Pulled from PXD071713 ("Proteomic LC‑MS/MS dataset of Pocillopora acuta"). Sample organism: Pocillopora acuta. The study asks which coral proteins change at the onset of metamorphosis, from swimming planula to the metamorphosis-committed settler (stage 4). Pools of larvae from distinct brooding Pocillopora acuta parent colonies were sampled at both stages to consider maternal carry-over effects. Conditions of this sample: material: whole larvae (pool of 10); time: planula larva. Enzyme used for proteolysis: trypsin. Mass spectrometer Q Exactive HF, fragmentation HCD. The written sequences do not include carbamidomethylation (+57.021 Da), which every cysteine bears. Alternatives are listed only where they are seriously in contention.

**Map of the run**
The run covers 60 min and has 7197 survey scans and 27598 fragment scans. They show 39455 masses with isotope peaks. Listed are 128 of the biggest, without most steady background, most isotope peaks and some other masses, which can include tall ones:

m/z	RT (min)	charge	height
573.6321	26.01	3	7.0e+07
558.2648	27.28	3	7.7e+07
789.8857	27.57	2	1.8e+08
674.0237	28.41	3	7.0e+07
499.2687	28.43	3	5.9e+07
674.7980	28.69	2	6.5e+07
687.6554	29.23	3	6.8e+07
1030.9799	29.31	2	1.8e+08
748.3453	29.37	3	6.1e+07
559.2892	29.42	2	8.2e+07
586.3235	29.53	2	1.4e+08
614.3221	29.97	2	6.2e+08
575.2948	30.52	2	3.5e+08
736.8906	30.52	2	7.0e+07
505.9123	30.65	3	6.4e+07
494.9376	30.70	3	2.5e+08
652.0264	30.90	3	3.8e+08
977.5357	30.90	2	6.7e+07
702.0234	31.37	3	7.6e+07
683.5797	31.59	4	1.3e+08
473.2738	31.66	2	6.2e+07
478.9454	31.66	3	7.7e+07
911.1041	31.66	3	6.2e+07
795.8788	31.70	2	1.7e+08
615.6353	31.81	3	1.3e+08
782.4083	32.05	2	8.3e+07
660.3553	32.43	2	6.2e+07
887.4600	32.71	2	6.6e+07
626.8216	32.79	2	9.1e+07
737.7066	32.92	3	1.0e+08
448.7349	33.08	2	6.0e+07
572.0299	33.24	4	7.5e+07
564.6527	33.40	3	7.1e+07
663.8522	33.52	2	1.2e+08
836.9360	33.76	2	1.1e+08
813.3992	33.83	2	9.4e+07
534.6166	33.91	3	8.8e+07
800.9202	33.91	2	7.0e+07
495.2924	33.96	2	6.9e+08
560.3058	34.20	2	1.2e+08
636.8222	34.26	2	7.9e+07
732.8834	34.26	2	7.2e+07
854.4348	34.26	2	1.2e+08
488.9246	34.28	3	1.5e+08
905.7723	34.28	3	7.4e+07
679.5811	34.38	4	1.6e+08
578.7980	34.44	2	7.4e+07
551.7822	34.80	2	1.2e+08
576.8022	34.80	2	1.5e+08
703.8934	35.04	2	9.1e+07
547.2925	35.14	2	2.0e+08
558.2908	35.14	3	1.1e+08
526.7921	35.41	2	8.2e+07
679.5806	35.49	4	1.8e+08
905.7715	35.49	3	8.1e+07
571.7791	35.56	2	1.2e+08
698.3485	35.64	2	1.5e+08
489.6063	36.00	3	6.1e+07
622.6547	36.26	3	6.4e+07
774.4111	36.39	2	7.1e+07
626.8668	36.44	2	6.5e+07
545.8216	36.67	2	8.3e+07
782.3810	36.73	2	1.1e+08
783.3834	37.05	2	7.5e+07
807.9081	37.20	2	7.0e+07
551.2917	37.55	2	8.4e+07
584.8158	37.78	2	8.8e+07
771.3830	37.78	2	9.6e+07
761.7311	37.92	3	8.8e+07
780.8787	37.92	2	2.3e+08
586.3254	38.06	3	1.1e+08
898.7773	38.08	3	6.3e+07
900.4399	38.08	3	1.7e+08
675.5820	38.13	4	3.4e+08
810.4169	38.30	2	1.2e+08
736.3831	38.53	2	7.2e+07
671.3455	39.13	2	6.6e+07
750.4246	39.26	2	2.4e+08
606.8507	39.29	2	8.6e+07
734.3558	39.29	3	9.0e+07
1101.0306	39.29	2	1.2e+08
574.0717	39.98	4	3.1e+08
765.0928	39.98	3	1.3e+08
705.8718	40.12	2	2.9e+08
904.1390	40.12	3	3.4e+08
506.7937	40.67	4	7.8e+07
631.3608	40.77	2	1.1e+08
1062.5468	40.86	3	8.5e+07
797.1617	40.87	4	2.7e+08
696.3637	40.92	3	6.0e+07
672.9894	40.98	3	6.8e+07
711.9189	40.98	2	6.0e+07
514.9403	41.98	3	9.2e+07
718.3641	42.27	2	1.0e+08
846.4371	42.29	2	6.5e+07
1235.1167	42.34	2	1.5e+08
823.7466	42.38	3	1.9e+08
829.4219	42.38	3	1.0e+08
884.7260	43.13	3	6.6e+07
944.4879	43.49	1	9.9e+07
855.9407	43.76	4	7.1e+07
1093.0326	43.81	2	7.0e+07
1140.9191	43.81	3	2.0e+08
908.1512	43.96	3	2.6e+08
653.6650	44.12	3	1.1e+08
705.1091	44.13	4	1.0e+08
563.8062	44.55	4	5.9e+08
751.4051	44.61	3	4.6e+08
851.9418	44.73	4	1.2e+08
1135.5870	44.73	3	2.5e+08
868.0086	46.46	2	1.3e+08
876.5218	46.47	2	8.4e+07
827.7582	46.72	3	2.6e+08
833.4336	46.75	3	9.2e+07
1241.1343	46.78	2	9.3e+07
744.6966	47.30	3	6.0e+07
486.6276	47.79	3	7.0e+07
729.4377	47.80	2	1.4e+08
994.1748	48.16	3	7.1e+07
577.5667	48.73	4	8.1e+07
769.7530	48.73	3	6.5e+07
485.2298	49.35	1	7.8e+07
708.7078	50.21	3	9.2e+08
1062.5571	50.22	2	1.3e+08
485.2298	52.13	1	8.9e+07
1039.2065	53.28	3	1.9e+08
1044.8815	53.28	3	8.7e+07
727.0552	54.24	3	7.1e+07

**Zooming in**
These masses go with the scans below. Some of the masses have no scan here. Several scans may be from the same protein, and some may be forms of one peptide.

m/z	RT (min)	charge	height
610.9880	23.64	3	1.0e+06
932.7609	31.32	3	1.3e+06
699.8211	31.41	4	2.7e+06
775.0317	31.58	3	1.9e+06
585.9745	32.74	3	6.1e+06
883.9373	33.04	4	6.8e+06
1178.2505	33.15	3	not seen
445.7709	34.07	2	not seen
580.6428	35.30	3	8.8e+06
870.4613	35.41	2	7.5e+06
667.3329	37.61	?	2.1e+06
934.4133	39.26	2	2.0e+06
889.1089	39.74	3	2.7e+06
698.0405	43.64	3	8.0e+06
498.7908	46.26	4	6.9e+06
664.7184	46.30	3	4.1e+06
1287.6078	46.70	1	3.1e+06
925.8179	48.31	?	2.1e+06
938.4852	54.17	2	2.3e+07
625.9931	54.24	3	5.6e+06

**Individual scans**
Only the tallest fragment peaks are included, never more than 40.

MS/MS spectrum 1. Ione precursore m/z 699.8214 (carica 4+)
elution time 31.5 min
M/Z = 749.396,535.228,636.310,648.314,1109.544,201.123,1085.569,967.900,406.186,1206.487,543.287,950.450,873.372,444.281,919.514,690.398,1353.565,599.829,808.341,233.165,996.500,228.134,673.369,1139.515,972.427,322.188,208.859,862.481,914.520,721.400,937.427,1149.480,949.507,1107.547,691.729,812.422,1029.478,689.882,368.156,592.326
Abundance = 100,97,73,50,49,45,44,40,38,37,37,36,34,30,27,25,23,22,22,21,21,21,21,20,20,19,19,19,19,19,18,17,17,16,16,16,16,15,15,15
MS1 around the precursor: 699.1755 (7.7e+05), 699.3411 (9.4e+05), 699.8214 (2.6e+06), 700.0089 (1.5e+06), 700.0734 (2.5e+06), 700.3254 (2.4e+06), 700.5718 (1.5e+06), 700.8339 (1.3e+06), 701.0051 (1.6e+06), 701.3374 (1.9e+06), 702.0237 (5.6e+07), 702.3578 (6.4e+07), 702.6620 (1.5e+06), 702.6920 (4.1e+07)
Best match: LAHAGADIIGINCHFGPDECIEACR
Match confidence: 0.99
Source protein: Hcy-binding domain-containing protein (pdam_00017049, A0A3M6TR29, Pocillopora damicornis)
Peak assignments:
- internal-IN, 228.134
- b(3), 322.188
- y(3), 406.186
- y(4), 535.228
- b(7), 636.310
- y(5), 648.314
- a(8), 721.400
- b(8), 749.396
- y(6), 808.341
- b(9), 862.481
- y(16)^2+, 967.900
- y(9), 1149.480
- y(10), 1206.487
- y(11), 1353.565

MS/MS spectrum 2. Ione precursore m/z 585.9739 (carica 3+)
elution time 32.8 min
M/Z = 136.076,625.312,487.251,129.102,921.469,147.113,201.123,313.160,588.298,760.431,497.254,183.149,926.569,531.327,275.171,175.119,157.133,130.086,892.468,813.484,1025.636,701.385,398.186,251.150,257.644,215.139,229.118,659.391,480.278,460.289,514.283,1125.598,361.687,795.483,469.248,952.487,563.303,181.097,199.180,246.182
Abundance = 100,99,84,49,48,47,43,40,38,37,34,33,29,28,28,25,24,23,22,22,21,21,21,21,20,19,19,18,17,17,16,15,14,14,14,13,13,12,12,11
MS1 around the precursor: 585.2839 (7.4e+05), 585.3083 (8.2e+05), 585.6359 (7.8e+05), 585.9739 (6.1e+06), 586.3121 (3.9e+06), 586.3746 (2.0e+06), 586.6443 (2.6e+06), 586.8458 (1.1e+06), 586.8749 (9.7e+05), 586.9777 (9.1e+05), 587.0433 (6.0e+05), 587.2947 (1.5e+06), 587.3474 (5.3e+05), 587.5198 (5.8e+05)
Best match: HLM[Oxidation]VQPLGYLTPDAGK
Match confidence: 0.99
Source protein: Hcy-binding domain-containing protein (pdam_00017049, A0A3M6TR29, Pocillopora damicornis)
Peak assignments:
- y(1)-H2O, 129.102
- y(1)-NH3, 130.086
- Y immonium, 136.076
- y(1), 147.113
- internal-LT, 215.139
- b(2), 251.150
- y(3), 275.171
- b(5)^2+, 313.160
- b(6)^2+, 361.687
- b(3), 398.186
- y(5), 487.251
- b(4), 497.254
- y(6), 588.298
- b(5), 625.312
- y(7), 701.385
- b(8), 892.468
- y(9), 921.469

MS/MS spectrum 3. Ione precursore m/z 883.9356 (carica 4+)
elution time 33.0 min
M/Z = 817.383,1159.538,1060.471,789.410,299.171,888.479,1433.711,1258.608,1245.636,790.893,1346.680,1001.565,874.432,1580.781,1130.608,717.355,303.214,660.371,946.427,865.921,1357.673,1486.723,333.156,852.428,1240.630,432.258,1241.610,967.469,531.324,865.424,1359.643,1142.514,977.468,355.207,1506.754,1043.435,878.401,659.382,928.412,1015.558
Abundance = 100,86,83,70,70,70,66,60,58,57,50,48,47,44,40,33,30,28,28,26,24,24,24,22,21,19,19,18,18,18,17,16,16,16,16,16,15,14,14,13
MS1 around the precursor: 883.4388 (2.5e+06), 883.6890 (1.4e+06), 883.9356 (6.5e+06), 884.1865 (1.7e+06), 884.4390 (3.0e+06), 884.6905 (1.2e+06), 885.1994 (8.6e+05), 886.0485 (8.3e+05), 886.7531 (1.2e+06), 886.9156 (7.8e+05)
Best match: IGQLYAVAEASKN[Deamidated]ETGGGEGIEVVVNEPYSDHAK
Match confidence: 0.55
Not ruled out: IGQLYAVAEASKNETGGGEGIEVVVNEPYSDHAK with an M+1 precursor (prob. 0.35)
The 1 Da shift has two readings: isotope or deamidation.
Source protein: Phosphatidylinositol transfer protein N-terminal domain-containing protein (pdam_00010693, A0A3M6T6X0, Pocillopora damicornis)
Peak assignments (first sequence):
- b(3), 299.171
- y(3), 355.207
- y(7), 817.383
- b(18)-H2O^2+, 865.424
- b(18)-NH3^2+, 865.921
- b(18)^2+, 874.432
- y(8)-H2O, 928.412
- y(8), 946.427
- b(20)^2+, 967.469
- y(9)-NH3, 1043.435
- y(9), 1060.471
- y(10)-NH3, 1142.514
- y(10), 1159.538
- y(11), 1258.608
- y(12), 1357.673
- y(13), 1486.723

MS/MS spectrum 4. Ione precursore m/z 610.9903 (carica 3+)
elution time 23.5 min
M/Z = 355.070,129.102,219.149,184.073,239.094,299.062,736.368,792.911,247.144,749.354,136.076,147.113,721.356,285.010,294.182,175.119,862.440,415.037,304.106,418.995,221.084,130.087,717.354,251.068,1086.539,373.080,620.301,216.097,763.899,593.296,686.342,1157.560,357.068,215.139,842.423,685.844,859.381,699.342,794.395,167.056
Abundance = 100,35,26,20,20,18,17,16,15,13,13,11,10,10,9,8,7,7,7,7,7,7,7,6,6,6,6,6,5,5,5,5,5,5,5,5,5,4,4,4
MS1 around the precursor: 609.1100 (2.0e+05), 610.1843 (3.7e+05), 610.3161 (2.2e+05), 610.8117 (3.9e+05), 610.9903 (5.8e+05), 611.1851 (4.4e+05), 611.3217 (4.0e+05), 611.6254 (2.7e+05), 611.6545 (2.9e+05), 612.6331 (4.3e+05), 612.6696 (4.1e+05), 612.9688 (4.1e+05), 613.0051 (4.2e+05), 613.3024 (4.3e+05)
Best match: VFITNVASHGGKPNDFK
Match confidence: 0.99
Source protein: CUB domain-containing protein (pdam_00013091, A0A3M6TJU3, Pocillopora damicornis)
Peak assignments:
- y(1)-H2O, 129.102
- y(1)-NH3, 130.087
- y(1), 147.113
- a(2), 219.149
- b(2), 247.144
- y(2), 294.182
- y(5), 620.301
- y(13)^2+, 685.844
- y(13)^2+ iso1, 686.342
- y(14)^2+, 736.368
- y(15)^2+, 792.911
- y(8), 862.440
- y(10), 1086.539
- y(11), 1157.560

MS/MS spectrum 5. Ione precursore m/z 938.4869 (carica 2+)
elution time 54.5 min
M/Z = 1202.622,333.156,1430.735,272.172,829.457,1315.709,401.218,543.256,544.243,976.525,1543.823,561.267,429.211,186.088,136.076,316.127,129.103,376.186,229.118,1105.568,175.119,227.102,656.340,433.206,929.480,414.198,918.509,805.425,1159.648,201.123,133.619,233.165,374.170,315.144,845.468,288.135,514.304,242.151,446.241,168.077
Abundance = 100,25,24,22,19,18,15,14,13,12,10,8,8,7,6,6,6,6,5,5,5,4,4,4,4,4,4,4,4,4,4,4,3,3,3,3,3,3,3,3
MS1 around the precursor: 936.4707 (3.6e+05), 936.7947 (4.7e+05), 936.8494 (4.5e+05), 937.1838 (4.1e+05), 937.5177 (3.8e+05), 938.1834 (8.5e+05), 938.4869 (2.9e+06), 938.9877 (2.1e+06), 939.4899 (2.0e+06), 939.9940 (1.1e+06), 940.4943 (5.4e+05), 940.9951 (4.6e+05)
Best match: QGFIDLPEFPFALEPR
Match confidence: 0.99
Source protein: a variant or close relative of Hcy-binding domain-containing protein (pdam_00017049, A0A3M6TR29, Pocillopora damicornis)
Peak assignments:
- b(2)-H2O, 168.077
- y(1), 175.119
- b(2), 186.088
- internal-ID-CO, 201.123
- internal-PE, 227.102
- internal-ID, 229.118
- y(2), 272.172
- b(3)-H2O, 315.144
- b(3)-NH3, 316.127
- b(3), 333.156
- internal-PEF, 374.170
- internal-FID, 376.186
- y(3), 401.218
- b(4)-NH3, 429.211
- internal-GFID, 433.206
- b(4), 446.241
- y(4), 514.304
- b(5)-H2O, 543.256
- b(5)-NH3, 544.243
- b(5), 561.267
- b(6)-H2O, 656.340
- y(7), 829.457
- precursor-H2O^2+, 929.480
- y(8), 976.525
- y(9), 1105.568
- y(10), 1202.622
- y(11), 1315.709
- y(12), 1430.735
- y(13), 1543.823

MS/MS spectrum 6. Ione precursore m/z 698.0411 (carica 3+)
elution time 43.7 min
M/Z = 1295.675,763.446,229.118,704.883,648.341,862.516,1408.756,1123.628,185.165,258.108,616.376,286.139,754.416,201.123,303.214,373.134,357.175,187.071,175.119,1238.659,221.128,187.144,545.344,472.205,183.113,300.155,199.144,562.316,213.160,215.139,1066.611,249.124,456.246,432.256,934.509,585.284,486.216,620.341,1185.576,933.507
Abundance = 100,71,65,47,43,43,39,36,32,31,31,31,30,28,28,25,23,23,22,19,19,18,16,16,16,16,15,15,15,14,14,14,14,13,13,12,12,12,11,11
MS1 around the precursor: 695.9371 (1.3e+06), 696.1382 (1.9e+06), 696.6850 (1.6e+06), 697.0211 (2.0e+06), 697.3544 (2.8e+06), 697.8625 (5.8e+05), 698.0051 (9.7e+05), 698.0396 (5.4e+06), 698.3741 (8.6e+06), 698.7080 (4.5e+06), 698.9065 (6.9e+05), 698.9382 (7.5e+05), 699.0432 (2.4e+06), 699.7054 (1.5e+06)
Best match: LDAGEVVIGDGGFVFALEKR
Match confidence: 0.99
Source protein: Hcy-binding domain-containing protein (pdam_00017049, A0A3M6TR29, Pocillopora damicornis)
Peak assignments:
- y(1), 175.119
- internal-VI-CO, 185.165
- internal-DA, 187.071
- internal-VV, 199.144
- a(2), 201.123
- internal-VI, 213.160
- b(2), 229.118
- internal-AGE, 258.108
- internal-GEV, 286.139
- b(3), 300.155
- y(2), 303.214
- b(4), 357.175
- internal-DAGE, 373.134
- y(3), 432.256
- b(5), 486.216
- y(4), 545.344
- y(10)^2+, 562.316
- b(6), 585.284
- y(5), 616.376
- y(12)^2+, 648.341
- y(13)^2+, 704.883
- y(14)^2+, 754.416
- y(6), 763.446
- y(7), 862.516
- y(9), 1066.611
- y(10), 1123.628
- y(11), 1238.659
- y(12), 1295.675
- y(13), 1408.756

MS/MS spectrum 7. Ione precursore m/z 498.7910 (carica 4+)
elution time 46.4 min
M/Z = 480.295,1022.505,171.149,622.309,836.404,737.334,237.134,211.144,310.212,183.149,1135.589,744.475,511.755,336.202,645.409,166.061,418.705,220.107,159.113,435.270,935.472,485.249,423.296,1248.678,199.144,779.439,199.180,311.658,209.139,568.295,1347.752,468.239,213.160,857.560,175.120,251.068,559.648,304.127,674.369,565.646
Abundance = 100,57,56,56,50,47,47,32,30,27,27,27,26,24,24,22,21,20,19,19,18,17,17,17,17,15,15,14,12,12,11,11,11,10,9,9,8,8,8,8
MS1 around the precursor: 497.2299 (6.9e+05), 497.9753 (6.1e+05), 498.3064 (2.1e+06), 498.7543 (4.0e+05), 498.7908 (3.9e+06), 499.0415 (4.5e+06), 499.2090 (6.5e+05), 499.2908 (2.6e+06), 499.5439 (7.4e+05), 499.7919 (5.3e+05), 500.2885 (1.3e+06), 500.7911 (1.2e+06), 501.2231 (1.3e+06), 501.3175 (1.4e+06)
Best match: VVVHPIVLLSVVDHFYR
Match confidence: 0.99
Source protein: 26S proteasome non-ATPase regulatory subunit 7 (pdam_00016317, A0A3M6UZ40, Pocillopora damicornis)
Peak assignments:
- a(2), 171.149
- y(1), 175.120
- internal-PI-CO, 183.149
- b(2), 199.144
- internal-VH-CO, 209.139
- internal-PI, 211.144
- internal-IV, 213.160
- internal-VH, 237.134
- internal-PIV, 310.212
- y(4)^2+, 311.658
- internal-VVH, 336.202
- y(6)^2+, 418.705
- internal-PIVL, 423.296
- b(4), 435.270
- y(7)^2+, 468.239
- y(3), 485.249
- y(8)^2+, 511.755
- y(14)^3+, 565.646
- y(9)^2+, 568.295
- y(4), 622.309
- b(6), 645.409
- y(11)^2+, 674.369
- y(5), 737.334
- b(7), 744.475
- y(13)^2+, 779.439
- y(6), 836.404
- b(8), 857.560
- y(7), 935.472
- y(8), 1022.505
- y(9), 1135.589
- y(10), 1248.678
- y(11), 1347.752

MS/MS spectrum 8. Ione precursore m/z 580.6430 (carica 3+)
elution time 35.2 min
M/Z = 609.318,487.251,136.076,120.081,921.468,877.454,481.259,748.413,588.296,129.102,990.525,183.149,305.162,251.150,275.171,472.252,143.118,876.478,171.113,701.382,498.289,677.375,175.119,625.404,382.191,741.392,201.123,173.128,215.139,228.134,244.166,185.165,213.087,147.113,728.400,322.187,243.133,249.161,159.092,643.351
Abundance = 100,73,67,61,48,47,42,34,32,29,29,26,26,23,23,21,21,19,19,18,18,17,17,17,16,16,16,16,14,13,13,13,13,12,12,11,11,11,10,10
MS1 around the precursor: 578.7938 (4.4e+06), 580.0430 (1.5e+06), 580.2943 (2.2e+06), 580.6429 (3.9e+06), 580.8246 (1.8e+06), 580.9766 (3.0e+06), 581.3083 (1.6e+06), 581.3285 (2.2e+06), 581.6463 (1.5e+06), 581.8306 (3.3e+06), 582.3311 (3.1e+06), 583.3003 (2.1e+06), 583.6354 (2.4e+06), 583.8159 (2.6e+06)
Relative to scan 2, the neutral mass is about 15.99 Da lighter. Shared peaks include scan 2's b(2), y(1), y(3), y(5), y(6), y(7) and y(9). Moved by the same mass, divided by the ion's charge: that scan's b(3) to 382.191, b(4) to 481.259, b(5) to 609.318, b(5)^2+ to 305.162, b(8) to 876.478.
Best match: HLMVQPLGYLTPDAGK
Match confidence: 0.99
Source protein: Hcy-binding domain-containing protein (pdam_00017049, A0A3M6TR29, Pocillopora damicornis)
Peak assignments:
- y(1)-H2O, 129.102
- Y immonium, 136.076
- internal-LG-CO, 143.118
- y(1), 147.113
- internal-LG, 171.113
- internal-PD, 213.087
- internal-LT, 215.139
- internal-VQ, 228.134
- b(2), 251.150
- y(3), 275.171
- b(5)^2+, 305.162
- b(3), 382.191
- b(4), 481.259
- y(5), 487.251
- y(6), 588.296
- b(5), 609.318
- y(7), 701.382
- b(8), 876.478
- y(9), 921.468

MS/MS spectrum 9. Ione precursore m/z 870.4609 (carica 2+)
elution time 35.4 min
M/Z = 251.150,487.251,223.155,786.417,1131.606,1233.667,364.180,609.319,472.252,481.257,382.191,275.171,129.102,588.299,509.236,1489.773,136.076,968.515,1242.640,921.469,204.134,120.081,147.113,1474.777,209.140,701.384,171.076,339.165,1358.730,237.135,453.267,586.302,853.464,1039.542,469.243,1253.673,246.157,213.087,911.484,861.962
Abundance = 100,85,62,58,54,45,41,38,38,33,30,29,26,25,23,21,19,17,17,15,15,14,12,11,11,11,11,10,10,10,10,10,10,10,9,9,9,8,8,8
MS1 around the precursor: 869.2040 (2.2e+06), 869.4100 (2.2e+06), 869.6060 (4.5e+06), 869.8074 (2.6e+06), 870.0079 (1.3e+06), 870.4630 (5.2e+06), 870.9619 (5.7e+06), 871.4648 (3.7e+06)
Same neutral mass as scan 8, in a different charge state and at about the same time. Shared peaks include scan 8's b(4), b(5), y(1), y(3), y(5), y(6), y(7) and y(9).
Best match: HLMVQPLGYLTPDAGK
Match confidence: 0.99
Source protein: Hcy-binding domain-containing protein (pdam_00017049, A0A3M6TR29, Pocillopora damicornis)
Peak assignments:
- y(1)-H2O, 129.102
- Y immonium, 136.076
- y(1), 147.113
- y(2), 204.134
- internal-PD, 213.087
- a(2), 223.155
- b(2), 251.150
- y(3), 275.171
- b(3)-H2O, 364.180
- b(3), 382.191
- a(4), 453.267
- y(5)-H2O, 469.243
- b(4), 481.257
- y(5), 487.251
- y(6), 588.299
- b(5), 609.319
- y(7), 701.384
- y(9), 921.469
- b(9), 1039.542
- y(11), 1131.606
- y(12)-NH3, 1242.640
- b(11), 1253.673
- y(13), 1358.730
- y(14), 1489.773

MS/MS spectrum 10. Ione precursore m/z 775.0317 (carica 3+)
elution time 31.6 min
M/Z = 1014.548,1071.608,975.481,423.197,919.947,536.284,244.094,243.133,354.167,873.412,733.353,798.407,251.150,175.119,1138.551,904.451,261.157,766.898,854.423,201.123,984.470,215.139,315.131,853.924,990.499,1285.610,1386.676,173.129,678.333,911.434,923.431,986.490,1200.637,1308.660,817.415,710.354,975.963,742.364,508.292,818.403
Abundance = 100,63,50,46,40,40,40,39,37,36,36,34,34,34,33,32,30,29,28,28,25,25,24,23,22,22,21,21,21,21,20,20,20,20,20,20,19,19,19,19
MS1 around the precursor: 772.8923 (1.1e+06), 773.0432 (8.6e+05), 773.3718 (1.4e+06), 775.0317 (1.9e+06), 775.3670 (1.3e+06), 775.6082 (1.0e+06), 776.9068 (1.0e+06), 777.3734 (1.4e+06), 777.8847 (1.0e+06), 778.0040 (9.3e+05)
Best match: AGADVM[Oxidation]QTFTFYASDDKLGNR
Match confidence: 0.90
Source protein: Hcy-binding domain-containing protein (pdam_00017049, A0A3M6TR29, Pocillopora damicornis)
Peak assignments:
- y(1), 175.119
- internal-GAD, 244.094
- b(4), 315.131
- y(7), 817.415
- y(15)-NH3^2+, 873.412
- y(8), 904.451
- y(9), 975.481
- y(10), 1138.551
- y(11), 1285.610
- y(12), 1386.676

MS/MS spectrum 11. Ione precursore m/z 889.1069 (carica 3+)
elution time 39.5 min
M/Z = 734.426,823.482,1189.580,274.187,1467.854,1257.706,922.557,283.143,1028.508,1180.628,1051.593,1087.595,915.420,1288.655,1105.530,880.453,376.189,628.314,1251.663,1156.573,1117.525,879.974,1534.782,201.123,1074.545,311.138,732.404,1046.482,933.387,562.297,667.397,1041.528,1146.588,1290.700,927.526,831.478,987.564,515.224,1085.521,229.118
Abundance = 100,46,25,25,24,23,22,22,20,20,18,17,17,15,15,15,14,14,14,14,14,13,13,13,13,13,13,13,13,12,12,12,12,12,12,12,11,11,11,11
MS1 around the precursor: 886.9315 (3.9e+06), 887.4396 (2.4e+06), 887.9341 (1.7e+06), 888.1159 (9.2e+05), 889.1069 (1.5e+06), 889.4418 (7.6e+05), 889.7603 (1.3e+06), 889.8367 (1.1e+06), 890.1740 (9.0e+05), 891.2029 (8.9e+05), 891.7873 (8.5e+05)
Best match: TFEHIASEIGAEEAEEVGVEHLLR
Match confidence: 0.99
Source protein: 26S proteasome non-ATPase regulatory subunit 7 (pdam_00016317, A0A3M6UZ40, Pocillopora damicornis)
Peak assignments:
- b(4), 515.224
- b(5), 628.314
- y(5), 667.397
- y(7), 823.482
- b(8), 915.420
- y(8), 922.557
- b(9), 1028.508
- y(9), 1051.593
- b(10), 1085.521
- b(11), 1156.573
- y(10), 1180.628
- b(22)^2+, 1189.580
- y(11), 1251.663

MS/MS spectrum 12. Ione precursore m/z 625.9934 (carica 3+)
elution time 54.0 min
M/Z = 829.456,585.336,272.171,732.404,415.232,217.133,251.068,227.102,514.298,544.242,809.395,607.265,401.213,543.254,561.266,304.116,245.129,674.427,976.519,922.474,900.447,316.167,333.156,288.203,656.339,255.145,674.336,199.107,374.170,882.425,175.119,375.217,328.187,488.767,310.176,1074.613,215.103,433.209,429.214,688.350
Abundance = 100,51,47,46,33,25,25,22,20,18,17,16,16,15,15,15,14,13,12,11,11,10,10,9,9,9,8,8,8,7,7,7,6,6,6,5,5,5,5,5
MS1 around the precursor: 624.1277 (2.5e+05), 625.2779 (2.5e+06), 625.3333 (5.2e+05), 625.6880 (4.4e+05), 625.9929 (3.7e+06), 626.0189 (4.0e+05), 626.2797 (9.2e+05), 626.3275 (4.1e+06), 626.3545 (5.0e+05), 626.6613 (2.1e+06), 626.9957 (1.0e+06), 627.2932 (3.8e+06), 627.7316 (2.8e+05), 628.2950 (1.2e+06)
The same neutral mass as scan 5, in a different charge state and at about the same time. Shared peaks include scan 5's b(3), b(5), y(1), y(2), y(3), y(4), y(7) and y(8).
Best match: QGFIDLPEFPFALEPR
Match confidence: 0.99
Source protein: a variant or close relative of Hcy-binding domain-containing protein (pdam_00017049, A0A3M6TR29, Pocillopora damicornis)
Peak assignments:
- y(1), 175.119
- internal-PE-CO, 199.107
- internal-FP-CO, 217.133
- internal-PE, 227.102
- internal-FP, 245.129
- y(2)-NH3, 255.145
- y(2), 272.171
- internal-PFA, 316.167
- b(3), 333.156
- internal-PEF, 374.170
- y(3), 401.213
- y(7)^2+, 415.232
- b(4)-NH3, 429.214
- internal-GFID, 433.209
- y(8)^2+, 488.767
- y(4), 514.298
- b(5)-H2O, 543.254
- b(5)-NH3, 544.242
- b(5), 561.266
- y(5), 585.336
- b(6)-H2O, 656.339
- y(6), 732.404
- y(7), 829.456
- b(8), 900.447
- y(8), 976.519

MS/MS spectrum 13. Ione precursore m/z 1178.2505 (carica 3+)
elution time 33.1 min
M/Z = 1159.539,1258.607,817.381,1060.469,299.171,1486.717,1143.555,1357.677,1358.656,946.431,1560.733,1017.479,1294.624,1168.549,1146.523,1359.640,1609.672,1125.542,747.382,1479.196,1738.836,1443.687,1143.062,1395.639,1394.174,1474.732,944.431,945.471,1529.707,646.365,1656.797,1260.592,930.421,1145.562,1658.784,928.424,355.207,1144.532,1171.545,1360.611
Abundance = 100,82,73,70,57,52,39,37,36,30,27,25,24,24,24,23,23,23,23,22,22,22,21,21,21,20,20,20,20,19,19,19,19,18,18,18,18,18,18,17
Best match: IGQLYAVAEASKNETGGGEGIEVVVNEPYSDHAK with an M+1 precursor
Match confidence: 0.90
Source protein: Phosphatidylinositol transfer protein N-terminal domain-containing protein (pdam_00010693, A0A3M6T6X0, Pocillopora damicornis)
Peak assignments:
- b(3), 299.171
- y(3), 355.207
- b(6), 646.365
- y(7), 817.381
- y(8)-H2O, 928.424
- y(8), 946.431
- y(9), 1060.469
- y(10), 1159.539
- y(11), 1258.607
- y(12), 1357.677
- y(26)^2+, 1358.656
- y(27)^2+, 1394.174
- y(28)^2+, 1443.687
- b(14), 1474.732
- y(29)^2+, 1479.196
- y(13), 1486.717
- y(30)^2+, 1560.733
- y(15), 1656.797

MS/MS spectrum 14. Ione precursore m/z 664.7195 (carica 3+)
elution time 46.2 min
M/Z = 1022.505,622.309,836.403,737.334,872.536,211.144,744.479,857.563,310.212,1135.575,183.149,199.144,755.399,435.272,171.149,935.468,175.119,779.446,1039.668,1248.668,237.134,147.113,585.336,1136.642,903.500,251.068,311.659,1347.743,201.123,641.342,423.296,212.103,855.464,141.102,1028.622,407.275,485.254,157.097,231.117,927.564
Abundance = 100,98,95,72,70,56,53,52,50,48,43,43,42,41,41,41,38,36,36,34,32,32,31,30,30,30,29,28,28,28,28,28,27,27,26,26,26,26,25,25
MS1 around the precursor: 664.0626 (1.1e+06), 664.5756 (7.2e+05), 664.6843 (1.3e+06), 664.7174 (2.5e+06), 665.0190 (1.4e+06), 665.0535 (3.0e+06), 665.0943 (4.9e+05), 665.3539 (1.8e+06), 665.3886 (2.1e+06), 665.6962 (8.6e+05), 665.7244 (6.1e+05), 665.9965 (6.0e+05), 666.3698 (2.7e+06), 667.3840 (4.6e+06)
The same neutral mass as scan 7, at another charge and at about the same time. Recurring here: that scan's y(5), y(6), y(7), y(8), y(9), y(10), y(11) and y(13)^2+.
Best match: VVVHPIVLLSVVDHFYR
Match confidence: 0.99
Source protein: 26S proteasome non-ATPase regulatory subunit 7 (pdam_00016317, A0A3M6UZ40, Pocillopora damicornis)
Peak assignments:
- a(2), 171.149
- y(1), 175.119
- internal-PI-CO, 183.149
- b(2), 199.144
- internal-LS, 201.123
- internal-PI, 211.144
- internal-VH, 237.134
- internal-PIV, 310.212
- y(4)^2+, 311.659
- a(4), 407.275
- internal-PIVL, 423.296
- b(4), 435.272
- y(3), 485.254
- y(4), 622.309
- y(5), 737.334
- b(7), 744.479
- y(13)^2+, 779.446
- y(6), 836.403
- b(8), 857.563
- y(7), 935.468
- y(8), 1022.505
- b(10)-H2O, 1039.668
- y(9), 1135.575
- y(10), 1248.668
- y(11), 1347.743

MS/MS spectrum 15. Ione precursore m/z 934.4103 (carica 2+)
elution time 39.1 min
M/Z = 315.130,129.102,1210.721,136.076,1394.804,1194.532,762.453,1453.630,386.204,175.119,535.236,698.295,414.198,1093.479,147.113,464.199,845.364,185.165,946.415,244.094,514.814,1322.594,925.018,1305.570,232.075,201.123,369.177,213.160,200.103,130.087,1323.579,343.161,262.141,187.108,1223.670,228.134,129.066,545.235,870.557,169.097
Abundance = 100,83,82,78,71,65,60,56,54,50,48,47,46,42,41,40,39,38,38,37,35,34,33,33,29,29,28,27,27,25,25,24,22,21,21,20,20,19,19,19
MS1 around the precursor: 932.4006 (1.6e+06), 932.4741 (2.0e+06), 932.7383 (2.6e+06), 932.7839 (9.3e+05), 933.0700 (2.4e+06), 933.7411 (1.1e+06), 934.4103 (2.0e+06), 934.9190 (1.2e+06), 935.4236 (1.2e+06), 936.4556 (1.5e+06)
Best match: AGADVMQTFTFYASDDK with an M+1 precursor
Match confidence: 0.99
Source protein: Hcy-binding domain-containing protein (pdam_00017049, A0A3M6TR29, Pocillopora damicornis)
Peak assignments:
- b(2), 129.066
- y(1)-H2O, 129.102
- y(1)-NH3, 130.087
- Y immonium, 136.076
- y(1), 147.113
- b(3), 200.103
- internal-GAD, 244.094
- y(2), 262.141
- b(4), 315.130
- internal-GADV, 343.161
- a(5), 386.204
- b(5), 414.198
- y(4), 464.199
- y(5), 535.236
- b(6), 545.235
- y(6), 698.295
- y(7), 845.364
- y(8), 946.415
- y(9), 1093.479
- y(10), 1194.532
- y(11)-NH3, 1305.570
- y(11), 1322.594
- y(12), 1453.630

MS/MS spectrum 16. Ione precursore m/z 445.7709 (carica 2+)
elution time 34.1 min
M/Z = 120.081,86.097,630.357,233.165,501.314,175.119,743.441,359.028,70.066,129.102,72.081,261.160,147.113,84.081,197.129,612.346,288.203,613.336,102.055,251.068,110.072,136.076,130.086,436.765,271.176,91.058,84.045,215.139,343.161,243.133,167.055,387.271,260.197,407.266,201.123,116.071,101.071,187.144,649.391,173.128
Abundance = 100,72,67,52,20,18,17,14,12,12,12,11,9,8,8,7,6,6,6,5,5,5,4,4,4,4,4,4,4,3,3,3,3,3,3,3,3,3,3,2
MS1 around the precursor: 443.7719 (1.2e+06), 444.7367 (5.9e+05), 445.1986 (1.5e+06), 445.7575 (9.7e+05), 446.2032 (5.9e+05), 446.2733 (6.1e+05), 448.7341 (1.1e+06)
Best match: QIEIFLK
Match confidence: 0.90
Source protein: Hcy-binding domain-containing protein (pdam_00017049, A0A3M6TR29, Pocillopora damicornis)
Peak assignments:
- E-H2O immonium, 84.045
- K-NH3 immonium, 84.081
- L/I immonium, 86.097
- a(1), 101.071
- E immonium, 102.055
- F immonium, 120.081
- y(1)-H2O, 129.102
- y(1)-NH3, 130.086
- y(1), 147.113
- y(2), 260.197
- y(3), 407.266
- precursor-H2O^2+, 436.765
- b(5)-H2O, 613.336
- y(5), 649.391

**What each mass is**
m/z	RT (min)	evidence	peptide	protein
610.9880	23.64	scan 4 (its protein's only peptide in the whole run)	VFITNVASHGGKPNDFK	CUB domain-containing protein (A0A3M6TJU3) (rests on one peptide)
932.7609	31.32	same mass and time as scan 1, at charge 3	LAHAGADIIGINCHFGPDECIEACR	Hcy-binding domain-containing protein (A0A3M6TR29)
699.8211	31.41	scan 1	LAHAGADIIGINCHFGPDECIEACR	Hcy-binding domain-containing protein (A0A3M6TR29)
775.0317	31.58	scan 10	AGADVM[Oxidation]QTFTFYASDDKLGNR	Hcy-binding domain-containing protein (A0A3M6TR29)
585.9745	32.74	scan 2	HLM[Oxidation]VQPLGYLTPDAGK	Hcy-binding domain-containing protein (A0A3M6TR29)
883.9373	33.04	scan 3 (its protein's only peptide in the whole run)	IGQLYAVAEASKN[Deamidated]ETGGGEGIEVVVNEPYSDHAK (uncertain)	Phosphatidylinositol transfer protein N-terminal domain-containing protein (A0A3M6T6X0) (rests on one peptide)
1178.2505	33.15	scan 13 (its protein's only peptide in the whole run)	IGQLYAVAEASKNETGGGEGIEVVVNEPYSDHAK with an M+1 precursor	Phosphatidylinositol transfer protein N-terminal domain-containing protein (A0A3M6T6X0) (rests on one peptide)
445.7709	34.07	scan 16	QIEIFLK	Hcy-binding domain-containing protein (A0A3M6TR29)
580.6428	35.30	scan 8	HLMVQPLGYLTPDAGK	Hcy-binding domain-containing protein (A0A3M6TR29)
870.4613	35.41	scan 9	HLMVQPLGYLTPDAGK	Hcy-binding domain-containing protein (A0A3M6TR29)
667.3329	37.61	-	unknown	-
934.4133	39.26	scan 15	AGADVMQTFTFYASDDK with an M+1 precursor	Hcy-binding domain-containing protein (A0A3M6TR29)
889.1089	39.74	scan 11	TFEHIASEIGAEEAEEVGVEHLLR	26S proteasome non-ATPase regulatory subunit 7 (A0A3M6UZ40)
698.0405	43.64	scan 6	LDAGEVVIGDGGFVFALEKR	Hcy-binding domain-containing protein (A0A3M6TR29)
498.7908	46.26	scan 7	VVVHPIVLLSVVDHFYR	26S proteasome non-ATPase regulatory subunit 7 (A0A3M6UZ40)
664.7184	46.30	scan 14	VVVHPIVLLSVVDHFYR	26S proteasome non-ATPase regulatory subunit 7 (A0A3M6UZ40)
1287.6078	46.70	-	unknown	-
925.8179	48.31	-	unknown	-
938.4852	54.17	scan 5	QGFIDLPEFPFALEPR	a variant or close relative of Hcy-binding domain-containing protein (A0A3M6TR29)
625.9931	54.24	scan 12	QGFIDLPEFPFALEPR	a variant or close relative of Hcy-binding domain-containing protein (A0A3M6TR29)

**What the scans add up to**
- Scans 1, 2, 5, 6, 8, 9, 10, 12, 15 and 16: 7 peptides of Hcy-binding domain-containing protein (pdam_00017049, A0A3M6TR29, Pocillopora damicornis) or of its close relatives.
- Scans 7, 11 and 14: 2 peptides of 26S proteasome non-ATPase regulatory subunit 7 (pdam_00016317, A0A3M6UZ40, Pocillopora damicornis). These scans cover residues 11-27 and 156-179 of its 329 residues.